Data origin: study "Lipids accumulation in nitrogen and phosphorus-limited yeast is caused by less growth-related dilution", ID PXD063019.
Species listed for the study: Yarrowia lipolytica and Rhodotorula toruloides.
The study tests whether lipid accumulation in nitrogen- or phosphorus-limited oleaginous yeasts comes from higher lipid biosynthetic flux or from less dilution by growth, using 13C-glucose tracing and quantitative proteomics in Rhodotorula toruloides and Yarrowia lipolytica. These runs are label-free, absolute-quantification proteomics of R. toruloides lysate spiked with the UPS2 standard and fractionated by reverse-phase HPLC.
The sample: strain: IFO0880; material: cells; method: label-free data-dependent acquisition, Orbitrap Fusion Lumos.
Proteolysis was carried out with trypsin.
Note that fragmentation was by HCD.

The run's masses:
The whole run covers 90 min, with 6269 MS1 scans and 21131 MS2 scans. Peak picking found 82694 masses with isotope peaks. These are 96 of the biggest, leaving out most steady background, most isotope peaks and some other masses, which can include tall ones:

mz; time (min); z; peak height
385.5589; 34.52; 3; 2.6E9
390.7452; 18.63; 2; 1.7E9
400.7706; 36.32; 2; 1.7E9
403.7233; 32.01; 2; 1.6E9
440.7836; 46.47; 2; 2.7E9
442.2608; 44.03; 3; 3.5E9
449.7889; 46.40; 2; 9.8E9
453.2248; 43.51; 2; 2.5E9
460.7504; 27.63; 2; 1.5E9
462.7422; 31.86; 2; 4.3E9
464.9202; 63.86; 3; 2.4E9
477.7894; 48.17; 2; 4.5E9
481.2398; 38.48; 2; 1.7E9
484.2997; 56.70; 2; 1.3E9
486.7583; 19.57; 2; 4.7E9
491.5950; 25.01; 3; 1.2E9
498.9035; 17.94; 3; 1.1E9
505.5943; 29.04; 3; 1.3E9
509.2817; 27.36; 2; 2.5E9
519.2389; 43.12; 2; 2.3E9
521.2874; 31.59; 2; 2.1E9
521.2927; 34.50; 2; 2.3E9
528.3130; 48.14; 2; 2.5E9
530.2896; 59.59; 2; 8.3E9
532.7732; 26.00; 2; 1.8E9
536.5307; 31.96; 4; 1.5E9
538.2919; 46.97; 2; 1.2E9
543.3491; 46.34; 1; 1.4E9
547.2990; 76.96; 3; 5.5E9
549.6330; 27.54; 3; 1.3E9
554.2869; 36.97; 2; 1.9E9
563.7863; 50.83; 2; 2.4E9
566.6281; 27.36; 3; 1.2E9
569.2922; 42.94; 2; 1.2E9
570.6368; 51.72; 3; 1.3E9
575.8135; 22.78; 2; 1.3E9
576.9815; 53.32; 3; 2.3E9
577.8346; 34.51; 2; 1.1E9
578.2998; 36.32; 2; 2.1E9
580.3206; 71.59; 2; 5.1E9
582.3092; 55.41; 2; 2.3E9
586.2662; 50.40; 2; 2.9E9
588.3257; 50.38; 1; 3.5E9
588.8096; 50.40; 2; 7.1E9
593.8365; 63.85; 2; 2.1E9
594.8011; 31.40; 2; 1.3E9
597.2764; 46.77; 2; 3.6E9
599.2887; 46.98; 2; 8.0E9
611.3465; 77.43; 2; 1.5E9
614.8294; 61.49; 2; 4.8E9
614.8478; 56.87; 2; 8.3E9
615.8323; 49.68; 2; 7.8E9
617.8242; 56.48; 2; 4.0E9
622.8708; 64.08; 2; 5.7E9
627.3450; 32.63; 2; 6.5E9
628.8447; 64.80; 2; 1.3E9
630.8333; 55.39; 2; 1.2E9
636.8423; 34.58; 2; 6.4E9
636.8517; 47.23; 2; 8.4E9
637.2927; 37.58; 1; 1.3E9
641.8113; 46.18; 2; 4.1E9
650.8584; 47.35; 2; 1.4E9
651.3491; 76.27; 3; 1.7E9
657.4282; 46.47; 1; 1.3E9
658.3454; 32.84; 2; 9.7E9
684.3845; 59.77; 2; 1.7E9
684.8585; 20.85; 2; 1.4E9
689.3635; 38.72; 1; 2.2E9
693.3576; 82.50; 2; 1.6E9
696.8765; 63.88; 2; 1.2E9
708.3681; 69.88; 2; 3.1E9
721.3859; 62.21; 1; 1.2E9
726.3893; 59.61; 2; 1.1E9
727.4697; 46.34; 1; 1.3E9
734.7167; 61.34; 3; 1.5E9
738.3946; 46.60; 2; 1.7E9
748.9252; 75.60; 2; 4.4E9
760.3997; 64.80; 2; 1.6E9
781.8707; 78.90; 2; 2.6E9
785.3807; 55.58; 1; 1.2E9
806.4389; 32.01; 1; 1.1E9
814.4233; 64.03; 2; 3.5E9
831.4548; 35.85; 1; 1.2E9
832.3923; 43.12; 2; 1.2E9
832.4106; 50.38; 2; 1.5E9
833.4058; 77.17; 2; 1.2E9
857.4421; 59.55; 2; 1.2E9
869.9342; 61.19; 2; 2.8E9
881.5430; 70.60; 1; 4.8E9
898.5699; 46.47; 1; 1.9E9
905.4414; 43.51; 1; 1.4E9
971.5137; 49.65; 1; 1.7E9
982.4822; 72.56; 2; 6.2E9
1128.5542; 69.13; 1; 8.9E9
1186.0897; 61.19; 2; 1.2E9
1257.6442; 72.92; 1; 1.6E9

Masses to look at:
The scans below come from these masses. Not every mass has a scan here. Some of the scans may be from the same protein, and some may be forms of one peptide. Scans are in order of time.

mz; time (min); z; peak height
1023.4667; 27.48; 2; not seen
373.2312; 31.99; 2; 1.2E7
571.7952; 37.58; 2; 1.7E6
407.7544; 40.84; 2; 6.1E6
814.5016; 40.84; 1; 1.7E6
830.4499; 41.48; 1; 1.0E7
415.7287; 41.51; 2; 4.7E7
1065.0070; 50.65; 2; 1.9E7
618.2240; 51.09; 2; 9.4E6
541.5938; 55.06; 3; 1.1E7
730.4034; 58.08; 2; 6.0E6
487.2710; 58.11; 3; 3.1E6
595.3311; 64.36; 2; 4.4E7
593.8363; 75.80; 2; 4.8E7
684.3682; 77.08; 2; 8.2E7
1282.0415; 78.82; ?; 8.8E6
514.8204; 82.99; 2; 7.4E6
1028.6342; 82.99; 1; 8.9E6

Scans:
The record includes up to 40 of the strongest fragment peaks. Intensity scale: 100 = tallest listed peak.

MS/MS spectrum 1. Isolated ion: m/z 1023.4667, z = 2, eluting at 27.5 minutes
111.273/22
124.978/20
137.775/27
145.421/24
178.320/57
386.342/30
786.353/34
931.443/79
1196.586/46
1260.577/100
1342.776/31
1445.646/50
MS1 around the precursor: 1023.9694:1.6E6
Candidate: QAMAAQGQPMTPQQM(ox)QQR
Assignment confidence: 60%
Source protein: DNA helicase (FGENESH: predicted gene_2.97, A0A0K3C8U2), if the peptide is right
Ion assignments:
y7: 931.443
y10 +PMT: 1260.577
y12 +GQ: 1445.646
b8: 786.353
y10-CH4SO: 1196.586

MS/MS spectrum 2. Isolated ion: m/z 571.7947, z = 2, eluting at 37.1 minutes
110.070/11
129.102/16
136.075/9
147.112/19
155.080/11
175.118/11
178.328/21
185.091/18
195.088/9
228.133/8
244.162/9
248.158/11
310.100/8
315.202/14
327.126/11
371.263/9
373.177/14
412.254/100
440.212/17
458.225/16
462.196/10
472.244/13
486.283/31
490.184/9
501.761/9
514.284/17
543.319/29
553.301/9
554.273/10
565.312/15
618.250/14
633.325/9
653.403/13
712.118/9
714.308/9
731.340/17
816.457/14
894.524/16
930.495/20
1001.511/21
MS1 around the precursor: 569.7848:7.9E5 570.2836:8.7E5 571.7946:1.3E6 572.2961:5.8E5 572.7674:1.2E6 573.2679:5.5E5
Candidate: DPNYQIPPAK
Assignment confidence: 99%
Source protein: Ribosome biogenesis protein YTM1 (YTM1, A0A2T0AAQ5)
Ion assignments:
y1 +K: 147.112
y3 +PA: 315.202
y4 +P: 412.254
y6 +QI: 653.403
y7 +Y: 816.457
y8 +N: 930.495
y9²⁺ +P: 514.284
b3 +DPN: 327.126
b4 +Y: 490.184
b5 +Q: 618.250
b6 +I: 731.340
y1-H2O: 129.102
b3-NH3: 310.100
b6-NH3: 714.308
a2: 185.091
a4: 462.196
immonium Y: 136.075

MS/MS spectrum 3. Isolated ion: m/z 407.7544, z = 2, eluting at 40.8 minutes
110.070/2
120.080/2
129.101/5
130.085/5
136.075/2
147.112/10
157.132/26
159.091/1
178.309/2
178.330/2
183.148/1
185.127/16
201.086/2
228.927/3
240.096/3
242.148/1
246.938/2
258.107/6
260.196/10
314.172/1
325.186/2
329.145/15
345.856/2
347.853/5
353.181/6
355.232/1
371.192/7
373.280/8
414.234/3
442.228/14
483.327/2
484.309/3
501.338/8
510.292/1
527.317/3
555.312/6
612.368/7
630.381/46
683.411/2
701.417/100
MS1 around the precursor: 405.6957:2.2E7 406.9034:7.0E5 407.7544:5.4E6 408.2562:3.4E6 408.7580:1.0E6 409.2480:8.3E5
Candidate: IAEQLLK
Assignment confidence: 99%
Source protein: Glycosyltransferase family 4 protein (FGENESH: predicted gene_1.557, A0A0K3CC14)
Ion assignments:
y1 +K: 147.112
y2 +L: 260.196
y3 +L: 373.280
y4 +Q: 501.338
y5 +E: 630.381
y6 +A: 701.417
b2 +IA: 185.127
b3 +E: 314.172
b4 +Q: 442.228
b5 +L: 555.312
y1-H2O: 129.101
y1-NH3: 130.085
y4-H2O: 483.327
y4-NH3: 484.309
y5-H2O: 612.368
y6-H2O: 683.411
a2: 157.132
a4: 414.234
a5: 527.317
AE internal: 201.086
EQ-H2O internal: 240.096
QL internal: 242.148
EQ internal: 258.107
AEQ internal: 329.145
EQL-H2O internal: 353.181
QLL internal: 355.232
EQL internal: 371.192

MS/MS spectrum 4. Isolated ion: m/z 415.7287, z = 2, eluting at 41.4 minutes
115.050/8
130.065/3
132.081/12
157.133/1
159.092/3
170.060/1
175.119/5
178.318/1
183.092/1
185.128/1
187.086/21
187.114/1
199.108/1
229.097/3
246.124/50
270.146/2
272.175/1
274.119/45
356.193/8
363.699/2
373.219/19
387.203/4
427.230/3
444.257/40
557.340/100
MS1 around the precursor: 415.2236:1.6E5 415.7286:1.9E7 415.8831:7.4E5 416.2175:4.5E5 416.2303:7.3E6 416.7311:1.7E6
Candidate: SWLAPTR
Assignment confidence: 98%
Source protein: Thiamine diphosphate-binding fold (AAT19DRAFT_15791, A0A2T0A4U6)
Ion assignments:
y1 +R: 175.119
y3 +PT: 373.219
y4 +A: 444.257
y5 +L: 557.340
b2 +SW: 274.119
b3 +L: 387.203
y3-NH3: 356.193
y4-NH3: 427.230
y6-NH3²⁺: 363.699
a2: 246.124
LA-CO internal: 157.133
LA internal: 185.128
PT internal: 199.108
APT internal: 270.146
immonium W: 159.092

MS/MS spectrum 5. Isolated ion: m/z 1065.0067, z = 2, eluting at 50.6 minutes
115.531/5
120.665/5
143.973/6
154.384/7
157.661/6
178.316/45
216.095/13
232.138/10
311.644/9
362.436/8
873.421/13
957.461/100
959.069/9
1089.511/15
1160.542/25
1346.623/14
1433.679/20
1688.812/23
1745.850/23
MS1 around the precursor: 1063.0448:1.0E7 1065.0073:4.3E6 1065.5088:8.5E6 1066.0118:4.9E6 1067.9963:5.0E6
Candidate: TNPAGPSASSVASEEDLANVGR
Assignment confidence: 90%
Source protein: BY PROTMAP: gi|472582757|gb|EMS20428.1| copper-fist transcription factor [Rhodosporidium toruloides NP11] gi|647402012|emb|CDR48319.1| RHTO0S17e01112g1_1 [Rhodosporidium toruloides] (FGENESH: predicted gene_13.103, A0A0K3CNZ5)
Ion assignments:
y2 +GR: 232.138
y10: 1089.511
y11 +A: 1160.542
y13 +SV: 1346.623
y14 +S: 1433.679
y17 +PSA: 1688.812
y18 +G: 1745.850
y18²⁺: 873.421
y20²⁺ +PA: 957.461
b2 +TN: 216.095

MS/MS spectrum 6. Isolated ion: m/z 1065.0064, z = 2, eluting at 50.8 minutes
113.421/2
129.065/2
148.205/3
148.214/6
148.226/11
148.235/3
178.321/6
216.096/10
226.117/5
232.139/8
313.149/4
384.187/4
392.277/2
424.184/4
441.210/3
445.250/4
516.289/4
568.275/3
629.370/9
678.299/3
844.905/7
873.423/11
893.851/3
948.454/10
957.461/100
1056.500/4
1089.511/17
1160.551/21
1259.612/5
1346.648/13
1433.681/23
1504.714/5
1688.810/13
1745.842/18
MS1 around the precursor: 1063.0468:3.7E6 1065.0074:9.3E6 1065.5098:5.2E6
Same precursor as scan 5 and at about the same time. Shared peaks include that scan's y10, y11, y13, y14, y17, y18, y18²⁺ and y20²⁺.
Candidate: TNPAGPSASSVASEEDLANVGR
Assignment confidence: 99%
Source protein: BY PROTMAP: gi|472582757|gb|EMS20428.1| copper-fist transcription factor [Rhodosporidium toruloides NP11] gi|647402012|emb|CDR48319.1| RHTO0S17e01112g1_1 [Rhodosporidium toruloides] (FGENESH: predicted gene_13.103, A0A0K3CNZ5)
Ion assignments:
y2 +GR: 232.139
y4 +NV: 445.250
y5 +A: 516.289
y6 +L: 629.370
y10: 1089.511
y11 +A: 1160.551
y12 +V: 1259.612
y13 +S: 1346.648
y14 +S: 1433.681
y15 +A: 1504.714
y17 +PS: 1688.810
y17²⁺: 844.905
y18 +G: 1745.842
y18²⁺: 873.423
y20²⁺ +PA: 957.461
b2 +TN: 216.096
b3 +P: 313.149
b4 +A: 384.187
b5 +G: 441.210
y20-H2O²⁺: 948.454
b5-NH3: 424.184
precursor-NH3²⁺: 1056.500
AG internal: 129.065
PAG internal: 226.117

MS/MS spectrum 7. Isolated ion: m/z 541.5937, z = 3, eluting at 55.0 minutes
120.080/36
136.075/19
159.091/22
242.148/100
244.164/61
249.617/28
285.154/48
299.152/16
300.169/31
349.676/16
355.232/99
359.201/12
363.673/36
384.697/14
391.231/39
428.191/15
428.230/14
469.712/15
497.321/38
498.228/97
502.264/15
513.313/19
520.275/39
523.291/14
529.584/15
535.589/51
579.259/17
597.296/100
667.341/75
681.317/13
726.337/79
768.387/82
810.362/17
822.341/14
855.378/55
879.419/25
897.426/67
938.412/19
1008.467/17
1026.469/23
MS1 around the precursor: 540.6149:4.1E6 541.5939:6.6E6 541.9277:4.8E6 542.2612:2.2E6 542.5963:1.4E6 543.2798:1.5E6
Candidate: PRDEVEETFEFPK
Assignment confidence: 99%
Source protein: BY PROTMAP: gi|647403067|emb|CDR49241.1| RHTO0S24e01596g1_1 [Rhodosporidium toruloides] (FGENESH: predicted gene_9.455, A0A0K3CJY3)
Ion assignments:
y2 +PK: 244.164
y3 +F: 391.231
y4 +E: 520.275
y5 +F: 667.341
y6 +T: 768.387
y6²⁺: 384.697
y7 +E: 897.426
y8 +E: 1026.469
b4: 498.228
b4²⁺: 249.617
b5 +V: 597.296
b5²⁺: 299.152
b6 +E: 726.337
b6²⁺: 363.673
b7 +E: 855.378
b7²⁺: 428.191
y4-H2O: 502.264
y7-H2O: 879.419
y8-H2O: 1008.467
b8-H2O: 938.412
b8-H2O²⁺: 469.712
precursor-H2O³⁺: 535.589
immonium F: 120.080

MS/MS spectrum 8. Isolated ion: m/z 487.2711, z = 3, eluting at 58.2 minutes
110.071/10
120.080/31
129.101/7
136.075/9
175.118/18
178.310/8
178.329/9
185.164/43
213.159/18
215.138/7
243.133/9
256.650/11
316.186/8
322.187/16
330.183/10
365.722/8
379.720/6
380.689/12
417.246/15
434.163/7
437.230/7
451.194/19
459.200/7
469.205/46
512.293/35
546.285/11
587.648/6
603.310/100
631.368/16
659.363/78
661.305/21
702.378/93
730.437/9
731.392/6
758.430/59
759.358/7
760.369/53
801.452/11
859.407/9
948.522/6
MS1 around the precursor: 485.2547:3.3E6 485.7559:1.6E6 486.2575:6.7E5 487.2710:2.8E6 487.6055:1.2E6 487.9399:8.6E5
Candidate: NRLQFVVGEIER
Assignment confidence: 99%
Source protein: Thiamine diphosphate-binding fold (AAT19DRAFT_15791, A0A2T0A4U6)
Ion assignments:
y1 +R: 175.118
y3 +IE: 417.246
y4 +E: 546.285
y5 +G: 603.310
y6 +V: 702.378
y7 +V: 801.452
y8 +F: 948.522
b4: 512.293
b4²⁺: 256.650
b5 +F: 659.363
b5²⁺: 330.183
b6 +V: 758.430
b6²⁺: 379.720
a5: 631.368
a6: 730.437
EI-CO internal: 215.138
EI internal: 243.133
immonium F: 120.080

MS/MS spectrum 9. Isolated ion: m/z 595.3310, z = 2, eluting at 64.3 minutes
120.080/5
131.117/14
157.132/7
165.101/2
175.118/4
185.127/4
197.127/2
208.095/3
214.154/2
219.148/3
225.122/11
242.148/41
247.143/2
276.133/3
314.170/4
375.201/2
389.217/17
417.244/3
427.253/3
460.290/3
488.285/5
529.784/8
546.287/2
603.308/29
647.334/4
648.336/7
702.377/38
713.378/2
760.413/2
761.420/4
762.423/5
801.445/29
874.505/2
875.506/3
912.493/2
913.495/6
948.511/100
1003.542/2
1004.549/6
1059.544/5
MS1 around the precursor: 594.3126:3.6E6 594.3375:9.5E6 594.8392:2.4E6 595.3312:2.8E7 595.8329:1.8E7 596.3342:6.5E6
Relative to scan 8, this peptide measures about 270.14 Da lighter. Shared peaks include scan 8's y1, y3, y4, y5, y6, y7 and y8. Shifted by that mass: scan 8's b4 to 242.148 (b2 here), b5 to 389.217 (b3 here), b6 to 488.285 (b4 here).
Candidate: LQFVVGEIER
Assignment confidence: 99%
Source protein: Thiamine diphosphate-binding fold (AAT19DRAFT_15791, A0A2T0A4U6)
Ion assignments:
y1 +R: 175.118
y3 +IE: 417.244
y4 +E: 546.287
y5 +G: 603.308
y6 +V: 702.377
y7 +V: 801.445
y8 +F: 948.511
b2 +LQ: 242.148
b3 +F: 389.217
b4 +V: 488.285
y9-NH3: 1059.544
y9-H2O²⁺: 529.784
b2-NH3: 225.122
a2: 214.154
a4: 460.290
FV-CO internal: 219.148
FV internal: 247.143
QF internal: 276.133
QFV internal: 375.201
immonium F: 120.080
Likely interfering peptide: AIEILGGELGSK (2+), giving b2 185.127, b3 314.170, b4 427.253, y7 647.334, y8 760.413

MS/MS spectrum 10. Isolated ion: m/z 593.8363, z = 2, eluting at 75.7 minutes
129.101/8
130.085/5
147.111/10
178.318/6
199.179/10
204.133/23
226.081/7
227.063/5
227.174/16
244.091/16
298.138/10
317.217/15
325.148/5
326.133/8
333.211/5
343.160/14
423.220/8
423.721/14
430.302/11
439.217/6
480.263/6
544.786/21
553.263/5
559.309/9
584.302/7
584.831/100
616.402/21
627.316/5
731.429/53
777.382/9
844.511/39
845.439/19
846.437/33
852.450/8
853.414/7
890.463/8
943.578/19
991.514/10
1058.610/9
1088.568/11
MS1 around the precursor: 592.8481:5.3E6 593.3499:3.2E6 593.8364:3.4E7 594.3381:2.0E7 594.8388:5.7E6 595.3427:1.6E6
Candidate: QDVLDSVLLGK
Assignment confidence: 99%
Source protein: BY PROTMAP: gi|472584118|gb|EMS21724.1| protease IV [Rhodosporidium toruloides NP11] gi|647394558|emb|CDR35789.1| RHTO0S01e07140g1_1 [Rhodosporidium toruloides] (FGENESH: predicted gene_10.47, A0A0K3CI81)
Ion assignments:
y1 +K: 147.111
y2 +G: 204.133
y3 +L: 317.217
y4 +L: 430.302
y6 +SV: 616.402
y7 +D: 731.429
y8 +L: 844.511
y9 +V: 943.578
y10 +D: 1058.610
b2 +QD: 244.091
b3 +V: 343.160
y1-H2O: 129.101
y1-NH3: 130.085
b2-H2O: 226.081
b2-NH3: 227.063
b3-H2O: 325.148
b3-NH3: 326.133
b4-NH3: 439.217
b5-H2O: 553.263
b8-H2O: 852.450
b8-NH3: 853.414
precursor-H2O²⁺: 584.831
LL-CO internal: 199.179
LL internal: 227.174

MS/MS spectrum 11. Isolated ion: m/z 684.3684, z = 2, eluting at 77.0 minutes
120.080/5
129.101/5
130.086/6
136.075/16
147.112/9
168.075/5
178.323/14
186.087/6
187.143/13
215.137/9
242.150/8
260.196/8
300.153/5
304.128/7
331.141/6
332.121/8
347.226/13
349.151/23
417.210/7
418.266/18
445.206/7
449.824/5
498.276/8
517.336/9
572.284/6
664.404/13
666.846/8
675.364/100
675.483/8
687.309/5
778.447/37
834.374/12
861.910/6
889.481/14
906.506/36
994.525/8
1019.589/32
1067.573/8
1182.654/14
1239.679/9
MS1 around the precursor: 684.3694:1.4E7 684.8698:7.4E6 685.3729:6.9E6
Candidate: QGYLQNFVASLK
Assignment confidence: 99%
Source protein: BY PROTMAP: gi|647403067|emb|CDR49241.1| RHTO0S24e01596g1_1 [Rhodosporidium toruloides] (FGENESH: predicted gene_9.455, A0A0K3CJY3)
Ion assignments:
y1 +K: 147.112
y2 +L: 260.196
y3 +S: 347.226
y4 +A: 418.266
y5 +V: 517.336
y6 +F: 664.404
y7 +N: 778.447
y8 +Q: 906.506
y9 +L: 1019.589
y10 +Y: 1182.654
y11 +G: 1239.679
b2 +QG: 186.087
b3 +Y: 349.151
y1-H2O: 129.101
y1-NH3: 130.086
y8-NH3: 889.481
b2-H2O: 168.075
b3-H2O: 331.141
b3-NH3: 332.121
b4-NH3: 445.206
b5-H2O: 572.284
b6-NH3: 687.309
b7-NH3: 834.374
precursor-H2O²⁺: 675.364
LQ internal: 242.150
immonium F: 120.080
immonium Y: 136.075

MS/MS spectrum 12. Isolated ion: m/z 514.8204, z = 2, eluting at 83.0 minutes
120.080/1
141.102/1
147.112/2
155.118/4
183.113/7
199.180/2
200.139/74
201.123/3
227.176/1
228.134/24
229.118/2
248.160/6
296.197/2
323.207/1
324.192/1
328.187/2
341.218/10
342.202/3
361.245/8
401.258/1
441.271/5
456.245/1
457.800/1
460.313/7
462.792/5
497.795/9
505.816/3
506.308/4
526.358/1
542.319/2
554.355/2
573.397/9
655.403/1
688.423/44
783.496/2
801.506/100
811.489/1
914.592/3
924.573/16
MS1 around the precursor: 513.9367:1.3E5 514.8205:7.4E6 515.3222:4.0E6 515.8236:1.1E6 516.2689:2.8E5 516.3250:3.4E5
Candidate: NLLDIVLTK
Assignment confidence: 99%
Source protein: BY PROTMAP: gi|647403067|emb|CDR49241.1| RHTO0S24e01596g1_1 [Rhodosporidium toruloides] (FGENESH: predicted gene_9.455, A0A0K3CJY3)
Ion assignments:
y1 +K: 147.112
y2 +T: 248.160
y3 +L: 361.245
y4 +V: 460.313
y5 +I: 573.397
y6 +D: 688.423
y7 +L: 801.506
y7²⁺: 401.258
y8 +L: 914.592
y8²⁺: 457.800
b2 +NL: 228.134
b3 +L: 341.218
b4 +D: 456.245
y7-H2O: 783.496
b3-H2O: 323.207
b3-NH3: 324.192
a2: 200.139
precursor-H2O²⁺: 505.816
precursor-NH3²⁺: 506.308
LL-CO internal: 199.180
LD-CO internal: 201.123
LL internal: 227.176
LD internal: 229.118
DIV internal: 328.187
LLD internal: 342.202
LDIV internal: 441.271

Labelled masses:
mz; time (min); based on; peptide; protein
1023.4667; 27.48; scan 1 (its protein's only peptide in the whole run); QAMAAQGQPMTPQQM(ox)QQR (uncertain); DNA helicase (A0A0K3C8U2), if the peptide is right (rests on one peptide)
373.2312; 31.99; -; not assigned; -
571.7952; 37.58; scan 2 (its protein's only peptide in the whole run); DPNYQIPPAK; YTM1 (rests on one peptide)
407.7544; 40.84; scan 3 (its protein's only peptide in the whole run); IAEQLLK; Glycosyltransferase family 4 protein (A0A0K3CC14) (rests on one peptide)
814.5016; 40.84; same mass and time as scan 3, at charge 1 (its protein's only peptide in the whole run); IAEQLLK; Glycosyltransferase family 4 protein (A0A0K3CC14) (rests on one peptide)
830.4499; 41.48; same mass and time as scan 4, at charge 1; SWLAPTR; Thiamine diphosphate-binding fold (A0A2T0A4U6)
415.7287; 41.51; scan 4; SWLAPTR; Thiamine diphosphate-binding fold (A0A2T0A4U6)
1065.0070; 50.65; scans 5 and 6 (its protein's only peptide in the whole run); TNPAGPSASSVASEEDLANVGR; BY PROTMAP: gi|472582757|gb|EMS20428.1| copper-fist transcription factor [Rhodosporidium toruloides NP11] gi|647402012|emb|CDR48319.1| RHTO0S17e01112g1_1 [Rhodosporidium toruloides] (A0A0K3CNZ5) (rests on one peptide)
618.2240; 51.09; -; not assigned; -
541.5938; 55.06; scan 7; PRDEVEETFEFPK; BY PROTMAP: gi|647403067|emb|CDR49241.1| RHTO0S24e01596g1_1 [Rhodosporidium toruloides] (A0A0K3CJY3)
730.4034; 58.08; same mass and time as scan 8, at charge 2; NRLQFVVGEIER; Thiamine diphosphate-binding fold (A0A2T0A4U6)
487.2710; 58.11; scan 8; NRLQFVVGEIER; Thiamine diphosphate-binding fold (A0A2T0A4U6)
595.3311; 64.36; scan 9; LQFVVGEIER; Thiamine diphosphate-binding fold (A0A2T0A4U6)
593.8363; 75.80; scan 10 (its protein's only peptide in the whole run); QDVLDSVLLGK; BY PROTMAP: gi|472584118|gb|EMS21724.1| protease IV [Rhodosporidium toruloides NP11] gi|647394558|emb|CDR35789.1| RHTO0S01e07140g1_1 [Rhodosporidium toruloides] (A0A0K3CI81) (rests on one peptide)
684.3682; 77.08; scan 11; QGYLQNFVASLK; BY PROTMAP: gi|647403067|emb|CDR49241.1| RHTO0S24e01596g1_1 [Rhodosporidium toruloides] (A0A0K3CJY3)
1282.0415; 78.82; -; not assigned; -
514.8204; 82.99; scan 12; NLLDIVLTK; BY PROTMAP: gi|647403067|emb|CDR49241.1| RHTO0S24e01596g1_1 [Rhodosporidium toruloides] (A0A0K3CJY3)
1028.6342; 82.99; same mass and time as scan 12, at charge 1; NLLDIVLTK; BY PROTMAP: gi|647403067|emb|CDR49241.1| RHTO0S24e01596g1_1 [Rhodosporidium toruloides] (A0A0K3CJY3)

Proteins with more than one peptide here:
- Scans 4, 8 and 9: 3 peptides of Thiamine diphosphate-binding fold (AAT19DRAFT_15791, A0A2T0A4U6). These scans cover residues 312-323 and 631-637 of its 684 residues.
- Scans 7, 11 and 12: 3 peptides of BY PROTMAP: gi|647403067|emb|CDR49241.1| RHTO0S24e01596g1_1 [Rhodosporidium toruloides] (FGENESH: predicted gene_9.455, A0A0K3CJY3). These scans cover residues 1400-1408, 1628-1639 and 1941-1953 of its 2101 residues.